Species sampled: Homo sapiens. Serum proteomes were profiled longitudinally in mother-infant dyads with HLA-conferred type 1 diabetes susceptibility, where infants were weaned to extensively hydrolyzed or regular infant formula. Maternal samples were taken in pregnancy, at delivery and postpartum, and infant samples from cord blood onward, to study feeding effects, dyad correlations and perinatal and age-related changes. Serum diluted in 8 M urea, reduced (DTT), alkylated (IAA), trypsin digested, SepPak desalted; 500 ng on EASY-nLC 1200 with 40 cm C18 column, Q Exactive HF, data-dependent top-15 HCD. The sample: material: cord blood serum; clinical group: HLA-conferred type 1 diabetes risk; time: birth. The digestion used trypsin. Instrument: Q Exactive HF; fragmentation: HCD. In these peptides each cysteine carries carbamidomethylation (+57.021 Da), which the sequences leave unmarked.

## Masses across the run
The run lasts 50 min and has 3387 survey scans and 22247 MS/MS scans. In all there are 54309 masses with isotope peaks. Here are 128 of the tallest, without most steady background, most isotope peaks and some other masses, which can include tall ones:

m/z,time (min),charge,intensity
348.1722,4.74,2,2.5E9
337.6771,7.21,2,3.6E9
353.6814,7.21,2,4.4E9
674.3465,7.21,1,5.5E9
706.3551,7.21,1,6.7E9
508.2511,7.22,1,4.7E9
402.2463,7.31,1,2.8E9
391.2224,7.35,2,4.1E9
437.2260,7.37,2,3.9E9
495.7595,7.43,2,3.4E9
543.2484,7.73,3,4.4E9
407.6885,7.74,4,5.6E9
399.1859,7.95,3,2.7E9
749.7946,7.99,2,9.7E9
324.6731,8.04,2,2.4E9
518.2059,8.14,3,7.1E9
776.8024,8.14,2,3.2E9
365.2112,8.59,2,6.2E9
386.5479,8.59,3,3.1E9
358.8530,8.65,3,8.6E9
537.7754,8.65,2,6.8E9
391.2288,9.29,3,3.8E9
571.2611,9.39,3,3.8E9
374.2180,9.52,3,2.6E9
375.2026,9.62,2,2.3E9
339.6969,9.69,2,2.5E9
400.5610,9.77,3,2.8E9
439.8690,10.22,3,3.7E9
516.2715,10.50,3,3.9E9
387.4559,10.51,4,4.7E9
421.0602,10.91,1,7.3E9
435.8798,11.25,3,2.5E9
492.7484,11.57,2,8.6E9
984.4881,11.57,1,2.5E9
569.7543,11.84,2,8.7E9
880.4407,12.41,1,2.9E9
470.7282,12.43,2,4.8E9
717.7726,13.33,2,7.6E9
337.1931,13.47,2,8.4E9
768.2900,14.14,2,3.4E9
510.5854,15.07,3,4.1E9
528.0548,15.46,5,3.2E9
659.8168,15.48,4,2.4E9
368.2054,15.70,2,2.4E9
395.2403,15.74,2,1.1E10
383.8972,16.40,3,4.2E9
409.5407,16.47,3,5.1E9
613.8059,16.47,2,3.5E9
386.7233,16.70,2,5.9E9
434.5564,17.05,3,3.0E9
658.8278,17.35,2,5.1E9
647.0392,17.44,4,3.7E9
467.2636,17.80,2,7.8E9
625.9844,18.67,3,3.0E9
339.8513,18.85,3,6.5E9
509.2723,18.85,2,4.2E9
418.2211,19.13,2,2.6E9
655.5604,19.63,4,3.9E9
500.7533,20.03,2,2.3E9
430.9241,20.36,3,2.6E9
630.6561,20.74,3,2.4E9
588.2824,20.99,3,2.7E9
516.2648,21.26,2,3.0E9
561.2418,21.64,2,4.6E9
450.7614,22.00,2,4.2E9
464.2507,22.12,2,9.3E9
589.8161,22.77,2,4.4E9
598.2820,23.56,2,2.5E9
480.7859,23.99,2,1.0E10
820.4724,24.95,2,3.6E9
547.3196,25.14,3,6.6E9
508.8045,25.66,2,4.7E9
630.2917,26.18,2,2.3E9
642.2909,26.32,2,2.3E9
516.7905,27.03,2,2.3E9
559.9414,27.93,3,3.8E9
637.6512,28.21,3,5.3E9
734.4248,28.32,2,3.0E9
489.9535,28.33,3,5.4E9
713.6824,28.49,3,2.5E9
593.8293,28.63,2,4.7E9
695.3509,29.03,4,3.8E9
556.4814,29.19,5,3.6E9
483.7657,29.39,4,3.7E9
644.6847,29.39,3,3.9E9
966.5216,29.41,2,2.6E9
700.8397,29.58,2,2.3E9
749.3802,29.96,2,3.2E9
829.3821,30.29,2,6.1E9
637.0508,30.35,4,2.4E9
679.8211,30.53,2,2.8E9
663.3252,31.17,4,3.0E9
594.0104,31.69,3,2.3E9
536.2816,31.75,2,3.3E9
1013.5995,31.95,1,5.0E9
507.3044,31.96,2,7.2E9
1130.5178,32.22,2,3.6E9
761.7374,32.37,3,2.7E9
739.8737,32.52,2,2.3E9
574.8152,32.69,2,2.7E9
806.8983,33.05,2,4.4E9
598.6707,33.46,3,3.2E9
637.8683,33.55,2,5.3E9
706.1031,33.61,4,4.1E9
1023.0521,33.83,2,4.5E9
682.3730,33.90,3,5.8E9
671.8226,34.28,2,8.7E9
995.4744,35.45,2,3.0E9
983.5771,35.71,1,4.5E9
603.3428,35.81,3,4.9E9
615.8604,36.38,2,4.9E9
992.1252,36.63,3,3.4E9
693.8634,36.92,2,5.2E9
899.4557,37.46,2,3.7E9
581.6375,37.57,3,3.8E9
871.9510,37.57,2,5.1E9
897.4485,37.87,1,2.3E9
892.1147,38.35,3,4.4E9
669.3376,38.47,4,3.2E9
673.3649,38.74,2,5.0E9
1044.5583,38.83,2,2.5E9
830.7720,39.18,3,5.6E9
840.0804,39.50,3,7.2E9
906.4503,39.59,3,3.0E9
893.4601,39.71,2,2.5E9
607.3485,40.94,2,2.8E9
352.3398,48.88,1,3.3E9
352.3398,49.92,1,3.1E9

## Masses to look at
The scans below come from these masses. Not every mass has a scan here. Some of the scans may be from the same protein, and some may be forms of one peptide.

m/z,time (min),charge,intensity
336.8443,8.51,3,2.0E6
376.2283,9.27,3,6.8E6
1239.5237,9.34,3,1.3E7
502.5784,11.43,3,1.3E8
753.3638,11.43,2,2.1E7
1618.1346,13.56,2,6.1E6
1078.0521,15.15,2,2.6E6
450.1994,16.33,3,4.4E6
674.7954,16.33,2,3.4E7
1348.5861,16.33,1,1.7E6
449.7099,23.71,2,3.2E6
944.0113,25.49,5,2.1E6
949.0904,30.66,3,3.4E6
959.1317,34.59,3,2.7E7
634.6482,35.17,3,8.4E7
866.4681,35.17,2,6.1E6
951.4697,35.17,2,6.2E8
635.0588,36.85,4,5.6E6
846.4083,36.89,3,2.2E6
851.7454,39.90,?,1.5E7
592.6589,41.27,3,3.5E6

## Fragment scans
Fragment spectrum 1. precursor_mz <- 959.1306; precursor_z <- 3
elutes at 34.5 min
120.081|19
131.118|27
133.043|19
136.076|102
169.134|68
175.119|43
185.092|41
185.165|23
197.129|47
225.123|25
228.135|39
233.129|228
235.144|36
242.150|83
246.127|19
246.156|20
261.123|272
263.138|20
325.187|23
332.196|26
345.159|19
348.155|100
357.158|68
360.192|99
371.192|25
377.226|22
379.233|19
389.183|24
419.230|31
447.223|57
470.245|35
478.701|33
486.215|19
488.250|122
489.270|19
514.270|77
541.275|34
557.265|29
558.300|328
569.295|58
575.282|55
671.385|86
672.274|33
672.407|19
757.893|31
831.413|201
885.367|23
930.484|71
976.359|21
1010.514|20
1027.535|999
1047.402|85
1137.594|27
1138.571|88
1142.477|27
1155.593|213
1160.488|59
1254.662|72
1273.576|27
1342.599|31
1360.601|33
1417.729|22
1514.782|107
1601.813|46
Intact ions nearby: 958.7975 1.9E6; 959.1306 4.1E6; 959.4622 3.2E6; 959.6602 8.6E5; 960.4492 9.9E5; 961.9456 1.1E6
Likeliest peptide: LQEDADGSCALLSPYVQPVCLPSGAAR with an M+1 precursor
How sure: strong, 90%
Lower-ranked matches: none
Explained peaks:
* 133.043 = C(cam) immonium
* 136.076 = Y immonium
* 169.134 = internal PV-CO
* 175.119 = y1
* 185.092 = internal SP
* 197.129 = internal PV
* 225.123 = b2-NH3
* 228.135 = internal VQ
* 233.129 = internal PY-CO
* 235.144 = internal YV-CO
* 242.150 = b2
* 246.156 = y2
* 261.123 = internal PY
* 263.138 = internal YV
* 325.187 = internal VQP
* 345.159 = internal CAL
* 348.155 = internal SPY
* 357.158 = internal PVC
* 360.192 = internal PYV
* 371.192 = b3
* 447.223 = internal SPYV
* 470.245 = internal PVCL
* 486.215 = b4
* 488.250 = internal PYVQ
* 514.270 = y10^2
* 541.275 = y6-NH3
* 558.300 = y6
* 569.295 = y11-H2O^2
* 671.385 = y7
* 757.893 = y14^2
* 831.413 = y8
* 930.484 = y9
* 976.359 = b9
* 1010.514 = y10-NH3
* 1027.535 = y10
* 1047.402 = b10
* 1137.594 = y11-H2O
* 1138.571 = y11-NH3
* 1142.477 = b11-H2O
* 1155.593 = y11
* 1160.488 = b11
* 1254.662 = y12
* 1273.576 = b12
* 1342.599 = b13-H2O
* 1360.601 = b13
* 1417.729 = y13
* 1514.782 = y14
* 1601.813 = y15

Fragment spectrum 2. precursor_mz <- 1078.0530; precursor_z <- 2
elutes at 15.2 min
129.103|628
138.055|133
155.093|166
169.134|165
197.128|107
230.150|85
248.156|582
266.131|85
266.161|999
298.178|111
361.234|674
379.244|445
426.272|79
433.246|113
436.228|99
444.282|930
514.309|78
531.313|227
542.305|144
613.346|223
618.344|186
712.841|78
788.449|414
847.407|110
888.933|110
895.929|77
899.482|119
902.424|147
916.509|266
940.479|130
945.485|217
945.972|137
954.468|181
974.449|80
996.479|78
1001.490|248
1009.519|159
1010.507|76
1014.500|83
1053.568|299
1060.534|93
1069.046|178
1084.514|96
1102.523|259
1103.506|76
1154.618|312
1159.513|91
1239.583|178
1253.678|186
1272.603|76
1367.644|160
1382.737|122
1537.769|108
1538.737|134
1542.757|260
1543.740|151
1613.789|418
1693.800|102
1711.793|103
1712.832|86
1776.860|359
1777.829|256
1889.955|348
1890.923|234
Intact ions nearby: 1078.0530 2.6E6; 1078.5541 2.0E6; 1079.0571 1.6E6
Likeliest peptide: no reliable match

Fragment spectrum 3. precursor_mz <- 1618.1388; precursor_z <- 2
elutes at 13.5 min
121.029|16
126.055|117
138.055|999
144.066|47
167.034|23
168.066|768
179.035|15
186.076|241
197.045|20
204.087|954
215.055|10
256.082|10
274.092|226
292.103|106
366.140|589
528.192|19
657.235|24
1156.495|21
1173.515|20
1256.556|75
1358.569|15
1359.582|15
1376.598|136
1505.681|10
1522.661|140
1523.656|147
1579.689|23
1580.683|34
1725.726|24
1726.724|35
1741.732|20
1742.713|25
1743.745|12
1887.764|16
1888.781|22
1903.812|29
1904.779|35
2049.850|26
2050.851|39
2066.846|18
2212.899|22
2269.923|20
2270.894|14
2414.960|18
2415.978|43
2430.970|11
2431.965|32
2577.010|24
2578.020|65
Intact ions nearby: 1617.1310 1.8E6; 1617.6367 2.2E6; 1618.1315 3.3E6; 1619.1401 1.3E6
Likeliest peptide: unassigned

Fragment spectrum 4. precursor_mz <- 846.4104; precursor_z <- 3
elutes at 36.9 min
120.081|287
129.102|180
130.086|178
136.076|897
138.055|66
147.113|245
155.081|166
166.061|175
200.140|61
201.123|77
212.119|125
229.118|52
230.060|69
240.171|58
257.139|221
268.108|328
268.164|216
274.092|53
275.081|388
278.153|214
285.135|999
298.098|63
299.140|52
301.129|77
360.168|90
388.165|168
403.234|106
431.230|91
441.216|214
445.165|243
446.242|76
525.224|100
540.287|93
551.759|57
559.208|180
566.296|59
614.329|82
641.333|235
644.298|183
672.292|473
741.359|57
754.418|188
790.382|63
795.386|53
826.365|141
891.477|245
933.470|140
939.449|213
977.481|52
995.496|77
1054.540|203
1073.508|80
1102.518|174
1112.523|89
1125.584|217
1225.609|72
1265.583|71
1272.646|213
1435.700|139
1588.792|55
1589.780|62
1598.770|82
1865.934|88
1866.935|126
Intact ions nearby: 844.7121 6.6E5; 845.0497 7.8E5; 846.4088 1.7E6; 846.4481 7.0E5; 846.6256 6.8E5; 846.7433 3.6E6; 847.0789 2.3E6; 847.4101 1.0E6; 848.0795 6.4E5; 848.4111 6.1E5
Likeliest peptide: FHCNIPGLYYFAYHITVYMK
How sure: very strong, 99%
Lower-ranked matches: none
Explained peaks:
* 120.081 = F immonium
* 129.102 = y1-H2O
* 130.086 = y1-NH3
* 136.076 = Y immonium
* 147.113 = y1
* 155.081 = internal PG
* 201.123 = internal TV
* 257.139 = a2
* 268.164 = internal IPG
* 275.081 = internal CN
* 278.153 = y2
* 285.135 = b2
* 298.098 = internal HC
* 301.129 = internal YH
* 388.165 = internal CNI
* 431.230 = internal PGLY
* 441.216 = y3
* 445.165 = b3
* 446.242 = y7^2
* 525.224 = internal HCNI
* 540.287 = y4
* 551.759 = b9^2
* 559.208 = b4
* 641.333 = y5
* 644.298 = a5
* 672.292 = b5
* 741.359 = internal PGLYYF
* 754.418 = y6
* 826.365 = b7
* 891.477 = y7
* 933.470 = y15^2
* 939.449 = b8
* 1054.540 = y8
* 1102.518 = b9
* 1125.584 = y9
* 1265.583 = b10
* 1272.646 = y10
* 1435.700 = y11
* 1598.770 = y12
* 1865.934 = y15
* 1866.935 = y15+i

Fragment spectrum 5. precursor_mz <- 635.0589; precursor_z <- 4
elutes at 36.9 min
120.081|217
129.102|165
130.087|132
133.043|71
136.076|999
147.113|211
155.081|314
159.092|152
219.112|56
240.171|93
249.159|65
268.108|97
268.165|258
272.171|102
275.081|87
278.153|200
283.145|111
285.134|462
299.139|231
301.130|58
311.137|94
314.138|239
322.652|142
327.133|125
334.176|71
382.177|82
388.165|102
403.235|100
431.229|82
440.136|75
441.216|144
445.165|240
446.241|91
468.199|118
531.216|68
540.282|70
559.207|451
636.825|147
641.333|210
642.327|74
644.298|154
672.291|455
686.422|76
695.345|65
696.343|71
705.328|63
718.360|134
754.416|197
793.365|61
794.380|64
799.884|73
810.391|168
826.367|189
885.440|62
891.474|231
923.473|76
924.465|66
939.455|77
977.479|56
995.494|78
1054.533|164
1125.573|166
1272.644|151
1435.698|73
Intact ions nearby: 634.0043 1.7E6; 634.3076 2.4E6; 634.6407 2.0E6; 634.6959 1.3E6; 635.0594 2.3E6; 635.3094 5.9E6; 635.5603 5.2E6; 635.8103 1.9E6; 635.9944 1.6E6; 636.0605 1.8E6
Same neutral mass as scan 4, in a different charge state and at about the same time. Recurring here: that scan's y5, y6, y7, y7^2, y8, y9, y10 and y11.
Likeliest peptide: FHCNIPGLYYFAYHITVYMK
How sure: very strong, 99%
Lower-ranked matches: none
Explained peaks:
* 120.081 = F immonium
* 129.102 = y1-H2O
* 130.087 = y1-NH3
* 133.043 = C(cam) immonium
* 136.076 = Y immonium
* 147.113 = y1
* 155.081 = internal PG
* 219.112 = internal FA
* 268.165 = internal IPG
* 275.081 = internal CN
* 278.153 = y2
* 283.145 = internal YF-CO
* 285.134 = b2
* 299.139 = internal YY-CO
* 301.130 = internal YH
* 311.137 = internal YF
* 327.133 = internal YY
* 334.176 = internal GLY
* 382.177 = internal YFA
* 388.165 = internal CNI
* 431.229 = internal PGLY
* 441.216 = y3
* 445.165 = b3
* 446.241 = y7^2
* 531.216 = a4
* 540.282 = y4
* 559.207 = b4
* 636.825 = y10^2
* 641.333 = y5
* 644.298 = a5
* 672.291 = b5
* 718.360 = y11^2
* 754.416 = y6
* 799.884 = y12^2
* 826.367 = b7
* 891.474 = y7
* 924.465 = y15-H2O^2
* 939.455 = b8
* 1054.533 = y8
* 1125.573 = y9
* 1272.644 = y10
* 1435.698 = y11

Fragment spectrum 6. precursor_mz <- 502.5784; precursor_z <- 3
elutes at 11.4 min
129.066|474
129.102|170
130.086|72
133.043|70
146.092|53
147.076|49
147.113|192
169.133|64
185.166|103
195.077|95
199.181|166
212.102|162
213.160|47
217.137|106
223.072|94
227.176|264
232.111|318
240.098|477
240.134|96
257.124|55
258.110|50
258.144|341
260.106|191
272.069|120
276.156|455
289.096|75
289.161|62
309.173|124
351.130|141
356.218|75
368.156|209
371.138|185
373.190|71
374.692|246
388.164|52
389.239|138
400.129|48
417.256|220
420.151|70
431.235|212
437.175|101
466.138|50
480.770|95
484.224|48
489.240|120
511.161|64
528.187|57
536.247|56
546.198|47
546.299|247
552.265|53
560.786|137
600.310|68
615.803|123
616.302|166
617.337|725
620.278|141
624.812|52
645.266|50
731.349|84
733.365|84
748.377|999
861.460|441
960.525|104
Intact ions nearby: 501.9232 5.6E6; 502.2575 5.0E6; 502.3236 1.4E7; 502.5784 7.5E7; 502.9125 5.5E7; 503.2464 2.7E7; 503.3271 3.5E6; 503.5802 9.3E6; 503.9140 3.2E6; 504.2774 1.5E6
Likeliest peptide: EQQCVIMAENRK
How sure: very strong, 99%
Lower-ranked matches: none
Explained peaks:
* 129.102 = y1-H2O
* 130.086 = y1-NH3
* 133.043 = C(cam) immonium
* 147.113 = y1
* 185.166 = internal VI-CO
* 213.160 = internal VI
* 232.111 = internal CV-CO
* 240.098 = b2-H2O
* 257.124 = internal QQ
* 258.110 = b2
* 260.106 = internal CV
* 289.096 = internal QC
* 309.173 = y5^2
* 368.156 = b3-H2O
* 373.190 = internal CVI
* 374.692 = y6^2
* 388.164 = internal QCV
* 417.256 = y3
* 431.235 = y7^2
* 480.770 = y8^2
* 528.187 = b4-H2O
* 546.198 = b4
* 546.299 = y4
* 552.265 = y9-NH3^2
* 560.786 = y9^2
* 600.310 = y5-NH3
* 615.803 = y10-H2O^2
* 616.302 = y10-NH3^2
* 617.337 = y5
* 624.812 = y10^2
* 645.266 = b5
* 731.349 = y6-NH3
* 748.377 = y6
* 861.460 = y7
* 960.525 = y8

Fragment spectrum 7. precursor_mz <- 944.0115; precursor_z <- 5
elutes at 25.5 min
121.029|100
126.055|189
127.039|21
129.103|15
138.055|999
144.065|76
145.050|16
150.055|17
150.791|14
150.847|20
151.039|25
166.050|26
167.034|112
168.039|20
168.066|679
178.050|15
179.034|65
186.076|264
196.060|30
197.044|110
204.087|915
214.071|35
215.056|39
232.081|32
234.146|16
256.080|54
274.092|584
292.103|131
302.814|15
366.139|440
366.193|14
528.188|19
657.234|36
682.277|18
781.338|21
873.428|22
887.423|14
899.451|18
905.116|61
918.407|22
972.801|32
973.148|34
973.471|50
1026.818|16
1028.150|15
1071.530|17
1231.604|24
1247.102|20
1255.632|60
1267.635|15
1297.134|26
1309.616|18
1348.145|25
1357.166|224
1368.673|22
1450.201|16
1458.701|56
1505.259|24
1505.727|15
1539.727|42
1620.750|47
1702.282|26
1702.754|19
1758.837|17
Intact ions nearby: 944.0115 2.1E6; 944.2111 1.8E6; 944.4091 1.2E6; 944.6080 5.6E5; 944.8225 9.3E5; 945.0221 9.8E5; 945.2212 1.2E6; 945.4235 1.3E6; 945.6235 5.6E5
Likeliest peptide: GETHEQVHSILHFKDFVN[Glycan:HexNAc4Hex5NeuAc2]ASSK with an M+1 precursor
How sure: strong, 90%
Lower-ranked matches: none
Explained peaks:
* 129.103 = y1-H2O
* 138.055 = ox HexNAc fragment
* 144.065 = ox HexNAc fragment
* 168.066 = ox HexNAc-2H2O
* 186.076 = ox HexNAc-H2O
* 204.087 = ox HexNAc
* 234.146 = y2
* 274.092 = ox NeuAc-H2O
* 292.103 = ox NeuAc
* 366.139 = ox HexHexNAc
* 528.188 = ox Hex2HexNAc
* 657.234 = ox HexHexNAcNeuAc
* 682.277 = b6
* 781.338 = b7
* 905.116 = Y1^3
* 918.407 = b8
* 972.801 = Y2^3
* 1026.818 = Y3^3
* 1231.604 = b11
* 1255.632 = Y0^2
* 1357.166 = Y1^2
* 1368.673 = b12
* 1458.701 = Y2^2
* 1539.727 = Y3^2
* 1620.750 = Y4^2
* 1758.837 = b15

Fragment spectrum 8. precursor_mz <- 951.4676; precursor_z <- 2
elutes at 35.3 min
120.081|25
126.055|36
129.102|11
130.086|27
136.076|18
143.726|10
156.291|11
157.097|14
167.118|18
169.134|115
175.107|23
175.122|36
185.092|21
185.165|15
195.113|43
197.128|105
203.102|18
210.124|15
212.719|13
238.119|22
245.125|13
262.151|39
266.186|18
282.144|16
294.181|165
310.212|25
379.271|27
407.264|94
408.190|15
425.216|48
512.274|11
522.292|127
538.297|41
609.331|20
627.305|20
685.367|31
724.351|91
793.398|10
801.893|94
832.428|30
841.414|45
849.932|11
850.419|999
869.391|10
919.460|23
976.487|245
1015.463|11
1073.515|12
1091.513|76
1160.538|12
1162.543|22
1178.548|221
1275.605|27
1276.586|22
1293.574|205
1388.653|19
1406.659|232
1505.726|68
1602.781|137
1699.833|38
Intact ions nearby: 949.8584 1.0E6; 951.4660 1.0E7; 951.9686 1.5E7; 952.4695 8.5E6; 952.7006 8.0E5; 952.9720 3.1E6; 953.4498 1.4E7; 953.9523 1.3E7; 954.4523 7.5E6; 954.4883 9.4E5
Likeliest peptide: TTPPVLDSDGSFFLYSR
How sure: very strong, 99%
Lower-ranked matches: none
Explained peaks:
* 120.081 = F immonium
* 136.076 = Y immonium
* 167.118 = internal PP-CO
* 169.134 = internal PV-CO
* 175.107 = a2
* 185.092 = b2-H2O
* 195.113 = internal PP
* 197.128 = internal PV
* 203.102 = b2
* 245.125 = y2-NH3
* 262.151 = y2
* 282.144 = b3-H2O
* 294.181 = internal PPV
* 310.212 = internal PVL
* 407.264 = internal PPVL
* 408.190 = y3-NH3
* 425.216 = y3
* 512.274 = internal PVLDS
* 522.292 = internal PPVLD
* 538.297 = y4
* 685.367 = y5
* 801.893 = y14^2
* 832.428 = y6
* 841.414 = y15-H2O^2
* 850.419 = y15^2
* 919.460 = y7
* 976.487 = y8
* 1091.513 = y9
* 1160.538 = y10-H2O
* 1178.548 = y10
* 1293.574 = y11
* 1388.653 = y12-H2O
* 1406.659 = y12
* 1505.726 = y13
* 1602.781 = y14
* 1699.833 = y15

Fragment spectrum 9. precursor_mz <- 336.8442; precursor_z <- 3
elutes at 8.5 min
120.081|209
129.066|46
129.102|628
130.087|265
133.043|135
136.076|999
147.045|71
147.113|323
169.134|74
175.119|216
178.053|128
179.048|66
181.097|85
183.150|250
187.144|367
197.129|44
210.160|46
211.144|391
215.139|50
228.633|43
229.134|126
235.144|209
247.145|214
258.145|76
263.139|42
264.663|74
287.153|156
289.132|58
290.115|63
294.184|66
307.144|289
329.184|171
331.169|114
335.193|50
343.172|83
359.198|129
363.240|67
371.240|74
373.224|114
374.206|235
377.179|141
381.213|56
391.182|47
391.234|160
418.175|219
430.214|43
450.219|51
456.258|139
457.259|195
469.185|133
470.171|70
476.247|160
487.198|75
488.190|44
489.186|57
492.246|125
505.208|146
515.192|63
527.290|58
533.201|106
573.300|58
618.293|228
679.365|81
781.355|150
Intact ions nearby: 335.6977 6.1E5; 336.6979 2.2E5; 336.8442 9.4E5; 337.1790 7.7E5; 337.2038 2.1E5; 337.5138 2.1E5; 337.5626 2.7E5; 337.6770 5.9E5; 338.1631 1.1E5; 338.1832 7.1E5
Likeliest peptide: KVYLSE[Dehydrated]CK
How sure: weak, 55%
Lower-ranked matches: KVYLS[Dehydrated]ECK (very weak, 35%)
The fragments leave the site open.
Explained peaks, assuming the first:
* 129.102 = y1-H2O
* 130.087 = y1-NH3
* 133.043 = C(cam) immonium
* 136.076 = Y immonium
* 147.113 = y1
* 210.160 = b2-H2O
* 211.144 = b2-NH3
* 235.144 = internal VY-CO
* 263.139 = internal VY
* 289.132 = y2-H2O
* 290.115 = y2-NH3
* 307.144 = y2
* 331.169 = precursor-NH3^3
* 363.240 = a3
* 373.224 = b3-H2O
* 374.206 = b3-NH3
* 391.182 = y6^2
* 391.234 = b3
* 418.175 = y3
* 487.198 = y4-H2O
* 505.208 = y4
* 618.293 = y5
* 781.355 = y6

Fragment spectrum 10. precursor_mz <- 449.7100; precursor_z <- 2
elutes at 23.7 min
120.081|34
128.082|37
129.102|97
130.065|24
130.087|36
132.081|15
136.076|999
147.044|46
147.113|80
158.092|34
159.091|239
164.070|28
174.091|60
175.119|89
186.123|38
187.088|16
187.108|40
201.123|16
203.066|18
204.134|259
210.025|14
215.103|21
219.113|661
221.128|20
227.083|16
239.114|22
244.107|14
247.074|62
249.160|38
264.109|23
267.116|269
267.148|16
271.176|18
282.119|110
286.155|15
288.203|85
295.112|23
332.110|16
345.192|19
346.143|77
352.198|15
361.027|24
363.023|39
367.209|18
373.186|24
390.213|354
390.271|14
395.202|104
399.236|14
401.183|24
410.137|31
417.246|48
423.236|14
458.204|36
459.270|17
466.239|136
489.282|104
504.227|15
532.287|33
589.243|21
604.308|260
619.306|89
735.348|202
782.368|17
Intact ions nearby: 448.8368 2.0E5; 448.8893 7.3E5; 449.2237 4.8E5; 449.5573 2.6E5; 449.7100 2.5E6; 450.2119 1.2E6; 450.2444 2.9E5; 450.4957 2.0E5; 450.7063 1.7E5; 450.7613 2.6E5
Likeliest peptide: YMDVWGK
How sure: very strong, 99%
Lower-ranked matches: none
Explained peaks:
* 129.102 = y1-H2O
* 130.087 = y1-NH3
* 136.076 = Y immonium
* 147.113 = y1
* 159.091 = W immonium
* 186.123 = y2-H2O
* 187.108 = y2-NH3
* 204.134 = y2
* 215.103 = internal DV
* 244.107 = internal WG
* 247.074 = internal MD
* 267.116 = a2
* 286.155 = internal VW
* 295.112 = b2
* 346.143 = internal MDV
* 373.186 = y3-NH3
* 390.213 = y3
* 401.183 = internal DVW
* 410.137 = b3
* 458.204 = internal DVWG
* 489.282 = y4
* 604.308 = y5
* 735.348 = y6

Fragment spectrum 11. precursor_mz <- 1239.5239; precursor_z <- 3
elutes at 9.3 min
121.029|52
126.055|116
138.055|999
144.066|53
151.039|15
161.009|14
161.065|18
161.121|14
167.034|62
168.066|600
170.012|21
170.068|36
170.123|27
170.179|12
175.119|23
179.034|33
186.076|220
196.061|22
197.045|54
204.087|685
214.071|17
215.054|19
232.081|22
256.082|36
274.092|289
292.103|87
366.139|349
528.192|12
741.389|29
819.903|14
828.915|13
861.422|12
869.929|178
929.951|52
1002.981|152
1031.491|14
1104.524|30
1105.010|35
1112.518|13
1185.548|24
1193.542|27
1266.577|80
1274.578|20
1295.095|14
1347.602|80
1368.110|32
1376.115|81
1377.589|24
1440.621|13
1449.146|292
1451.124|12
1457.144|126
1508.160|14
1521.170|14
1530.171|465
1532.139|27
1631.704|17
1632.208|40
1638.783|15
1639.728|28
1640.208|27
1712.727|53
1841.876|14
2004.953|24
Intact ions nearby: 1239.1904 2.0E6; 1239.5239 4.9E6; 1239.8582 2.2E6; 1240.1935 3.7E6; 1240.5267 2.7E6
Likeliest peptide: none found

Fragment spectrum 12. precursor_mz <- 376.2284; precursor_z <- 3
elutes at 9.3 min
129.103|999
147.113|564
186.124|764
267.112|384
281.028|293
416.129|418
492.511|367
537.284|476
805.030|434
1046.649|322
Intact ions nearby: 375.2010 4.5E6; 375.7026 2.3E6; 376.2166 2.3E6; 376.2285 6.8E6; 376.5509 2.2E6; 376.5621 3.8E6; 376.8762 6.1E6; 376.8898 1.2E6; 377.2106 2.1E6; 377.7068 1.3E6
Likeliest peptide: not identified

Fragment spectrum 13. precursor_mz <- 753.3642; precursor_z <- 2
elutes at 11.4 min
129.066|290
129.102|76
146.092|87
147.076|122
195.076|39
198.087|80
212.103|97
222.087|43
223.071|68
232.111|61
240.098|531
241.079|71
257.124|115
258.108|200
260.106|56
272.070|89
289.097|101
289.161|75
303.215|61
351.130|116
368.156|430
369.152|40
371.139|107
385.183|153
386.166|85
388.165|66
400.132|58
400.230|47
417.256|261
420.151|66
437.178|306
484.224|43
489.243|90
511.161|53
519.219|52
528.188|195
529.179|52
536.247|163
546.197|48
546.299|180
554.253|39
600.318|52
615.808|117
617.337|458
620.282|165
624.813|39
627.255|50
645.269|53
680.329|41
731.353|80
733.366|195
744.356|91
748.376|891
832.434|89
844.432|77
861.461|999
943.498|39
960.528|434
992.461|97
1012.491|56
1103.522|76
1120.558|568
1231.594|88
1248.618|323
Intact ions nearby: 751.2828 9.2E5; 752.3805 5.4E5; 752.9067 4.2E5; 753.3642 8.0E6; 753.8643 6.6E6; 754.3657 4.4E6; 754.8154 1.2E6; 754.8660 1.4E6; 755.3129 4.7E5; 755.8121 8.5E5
The same neutral mass as scan 6, at another charge and at about the same time. Recurring here: scan 6's b5, y3, y4, y5, y6, y7, y8 and y10^2.
Likeliest peptide: EQQCVIMAENRK
How sure: very strong, 99%
Lower-ranked matches: none
Explained peaks:
* 129.102 = y1-H2O
* 232.111 = internal CV-CO
* 240.098 = b2-H2O
* 241.079 = b2-NH3
* 257.124 = internal QQ
* 258.108 = b2
* 260.106 = internal CV
* 289.097 = internal QC
* 303.215 = y2
* 368.156 = b3-H2O
* 386.166 = b3
* 388.165 = internal QCV
* 400.230 = y3-NH3
* 417.256 = y3
* 528.188 = b4-H2O
* 546.197 = b4
* 546.299 = y4
* 615.808 = y10-H2O^2
* 617.337 = y5
* 624.813 = y10^2
* 627.255 = b5-H2O
* 645.269 = b5
* 680.329 = y11-NH3^2
* 731.353 = y6-NH3
* 744.356 = precursor-H2O^2
* 748.376 = y6
* 844.432 = y7-NH3
* 861.461 = y7
* 943.498 = y8-NH3
* 960.528 = y8
* 1120.558 = y9
* 1231.594 = y10-NH3
* 1248.618 = y10

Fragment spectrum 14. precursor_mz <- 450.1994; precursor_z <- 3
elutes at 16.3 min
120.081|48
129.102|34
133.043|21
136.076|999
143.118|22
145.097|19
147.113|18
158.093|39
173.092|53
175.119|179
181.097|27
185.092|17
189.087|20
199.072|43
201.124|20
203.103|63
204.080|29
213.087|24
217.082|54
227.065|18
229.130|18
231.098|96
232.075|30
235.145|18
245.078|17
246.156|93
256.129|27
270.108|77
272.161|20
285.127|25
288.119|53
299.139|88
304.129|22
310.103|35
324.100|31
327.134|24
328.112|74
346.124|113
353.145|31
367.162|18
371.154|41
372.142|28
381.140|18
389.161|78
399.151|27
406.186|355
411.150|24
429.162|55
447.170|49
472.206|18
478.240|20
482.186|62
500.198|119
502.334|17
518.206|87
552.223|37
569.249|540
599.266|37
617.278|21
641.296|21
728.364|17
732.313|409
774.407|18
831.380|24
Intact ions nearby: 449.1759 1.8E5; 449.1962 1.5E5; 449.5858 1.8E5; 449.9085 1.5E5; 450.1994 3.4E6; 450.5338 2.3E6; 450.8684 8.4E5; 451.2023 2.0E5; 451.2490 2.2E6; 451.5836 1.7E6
Likeliest peptide: TEDTAVYYCAR
How sure: very strong, 99%
Lower-ranked matches: none
Explained peaks:
* 133.043 = C(cam) immonium
* 136.076 = Y immonium
* 145.097 = internal TA-CO
* 158.093 = y1-NH3
* 173.092 = internal TA
* 175.119 = y1
* 189.087 = internal DT-CO
* 199.072 = internal DT-H2O
* 203.103 = a2
* 204.080 = internal CA-CO
* 213.087 = b2-H2O
* 217.082 = internal DT
* 227.065 = internal ED-H2O
* 229.130 = y2-NH3
* 231.098 = b2
* 232.075 = internal CA
* 245.078 = internal ED
* 246.156 = y2
* 270.108 = internal DTA-H2O
* 272.161 = internal TAV
* 285.127 = y4^2
* 288.119 = internal DTA
* 299.139 = internal YY-CO
* 324.100 = internal YC
* 327.134 = internal YY
* 328.112 = b3-H2O
* 346.124 = b3
* 389.161 = y3-NH3
* 406.186 = y3
* 429.162 = b4-H2O
* 447.170 = b4
* 500.198 = b5-H2O
* 518.206 = b5
* 552.223 = y4-NH3
* 569.249 = y4
* 599.266 = b6-H2O
* 617.278 = b6
* 732.313 = y5
* 831.380 = y6

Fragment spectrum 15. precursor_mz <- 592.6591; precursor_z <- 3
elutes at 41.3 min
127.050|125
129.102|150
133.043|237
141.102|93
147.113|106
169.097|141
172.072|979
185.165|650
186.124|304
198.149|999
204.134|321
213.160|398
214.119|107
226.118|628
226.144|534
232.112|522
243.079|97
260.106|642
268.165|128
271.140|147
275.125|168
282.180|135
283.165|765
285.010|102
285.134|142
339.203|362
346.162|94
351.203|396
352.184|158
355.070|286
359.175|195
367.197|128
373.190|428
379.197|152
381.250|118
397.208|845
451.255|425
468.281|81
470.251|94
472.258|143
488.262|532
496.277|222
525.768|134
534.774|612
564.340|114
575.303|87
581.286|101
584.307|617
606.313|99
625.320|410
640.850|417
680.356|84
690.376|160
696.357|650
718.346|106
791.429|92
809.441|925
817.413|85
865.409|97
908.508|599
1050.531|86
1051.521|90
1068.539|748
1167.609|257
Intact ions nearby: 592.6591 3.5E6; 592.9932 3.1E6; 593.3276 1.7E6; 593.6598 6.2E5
Likeliest peptide: unidentified

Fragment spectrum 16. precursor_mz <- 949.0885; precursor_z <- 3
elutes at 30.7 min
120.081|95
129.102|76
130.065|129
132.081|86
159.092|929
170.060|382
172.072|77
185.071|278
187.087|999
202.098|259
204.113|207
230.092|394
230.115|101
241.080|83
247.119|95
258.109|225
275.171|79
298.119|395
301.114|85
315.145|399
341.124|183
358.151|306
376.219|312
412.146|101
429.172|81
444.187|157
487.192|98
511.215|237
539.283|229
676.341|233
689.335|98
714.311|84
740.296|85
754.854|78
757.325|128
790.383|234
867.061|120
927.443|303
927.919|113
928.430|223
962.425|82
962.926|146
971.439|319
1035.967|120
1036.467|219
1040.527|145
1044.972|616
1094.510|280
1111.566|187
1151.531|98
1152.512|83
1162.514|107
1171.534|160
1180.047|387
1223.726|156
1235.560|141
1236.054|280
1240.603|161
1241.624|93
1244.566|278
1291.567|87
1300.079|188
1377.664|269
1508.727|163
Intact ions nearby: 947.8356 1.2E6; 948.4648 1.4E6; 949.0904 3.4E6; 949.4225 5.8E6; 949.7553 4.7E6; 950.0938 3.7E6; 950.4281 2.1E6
Likeliest peptide: [Carbamyl]-WQEGNVFSCSVMHEALHNHYTQK
How sure: weak, 40%
Lower-ranked matches: none
Explained peaks:
* 120.081 = F immonium
* 129.102 = y1-H2O
* 159.092 = W immonium
* 172.072 = internal GN
* 202.098 = a1
* 230.092 = b1
* 230.115 = internal TQ
* 258.109 = internal QE
* 275.171 = y2
* 301.114 = internal EGN
* 341.124 = b2-NH3
* 358.151 = b2
* 376.219 = y3
* 429.172 = internal QEGN
* 487.192 = b3
* 539.283 = y4
* 676.341 = y5
* 689.335 = y11^2
* 740.296 = b6-NH3
* 754.854 = y12^2
* 757.325 = b6
* 790.383 = y6
* 927.443 = y7
* 927.919 = y15^2
* 962.425 = y16-H2O^2
* 962.926 = y16-NH3^2
* 971.439 = y16^2
* 1035.967 = y17-H2O^2
* 1036.467 = y17-NH3^2
* 1040.527 = y8
* 1044.972 = y17^2
* 1094.510 = y18^2
* 1111.566 = y9
* 1151.531 = y19^2
* 1171.534 = y20-NH3^2
* 1180.047 = y20^2
* 1235.560 = y21-H2O^2
* 1236.054 = y21-NH3^2
* 1240.603 = y10
* 1244.566 = y21^2
* 1300.079 = y22-NH3^2
* 1377.664 = y11

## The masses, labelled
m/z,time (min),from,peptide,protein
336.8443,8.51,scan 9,KVYLSE[Dehydrated]CK (site uncertain),PLG
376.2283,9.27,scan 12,unknown,-
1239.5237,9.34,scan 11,unknown,-
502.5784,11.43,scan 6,EQQCVIMAENRK,PLG (or a close relative)
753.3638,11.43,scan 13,EQQCVIMAENRK,PLG (or a close relative)
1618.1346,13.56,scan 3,unknown,-
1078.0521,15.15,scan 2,unknown,-
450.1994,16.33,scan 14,TEDTAVYYCAR,IGHV3-72
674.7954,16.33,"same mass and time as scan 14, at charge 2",TEDTAVYYCAR,IGHV3-72
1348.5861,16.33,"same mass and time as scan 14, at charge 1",TEDTAVYYCAR,IGHV3-72
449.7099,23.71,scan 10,YMDVWGK,Immunoglobulin mu heavy chain (P0DOX6)
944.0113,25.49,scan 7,GETHEQVHSILHFKDFVN[Glycan:HexNAc4Hex5NeuAc2]ASSK with an M+1 precursor,SERPIND1
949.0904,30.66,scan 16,[Carbamyl]-WQEGNVFSCSVMHEALHNHYTQK (only a guess),"IGHG4, if the peptide is right"
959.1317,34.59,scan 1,LQEDADGSCALLSPYVQPVCLPSGAAR with an M+1 precursor,-
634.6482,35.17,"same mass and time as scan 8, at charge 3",TTPPVLDSDGSFFLYSR,IGHG4
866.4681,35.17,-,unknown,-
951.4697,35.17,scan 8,TTPPVLDSDGSFFLYSR,IGHG4
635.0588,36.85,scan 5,FHCNIPGLYYFAYHITVYMK,ADIPOQ
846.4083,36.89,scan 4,FHCNIPGLYYFAYHITVYMK,ADIPOQ
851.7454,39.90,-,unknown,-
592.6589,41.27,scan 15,unknown,-

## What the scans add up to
- Scans 6, 9 and 13: 2 peptides of Plasminogen (PLG, P00747). These scans cover residues 70-81 and 97-104 of its 810 residues. 1 of the peptides could also come from a close relative.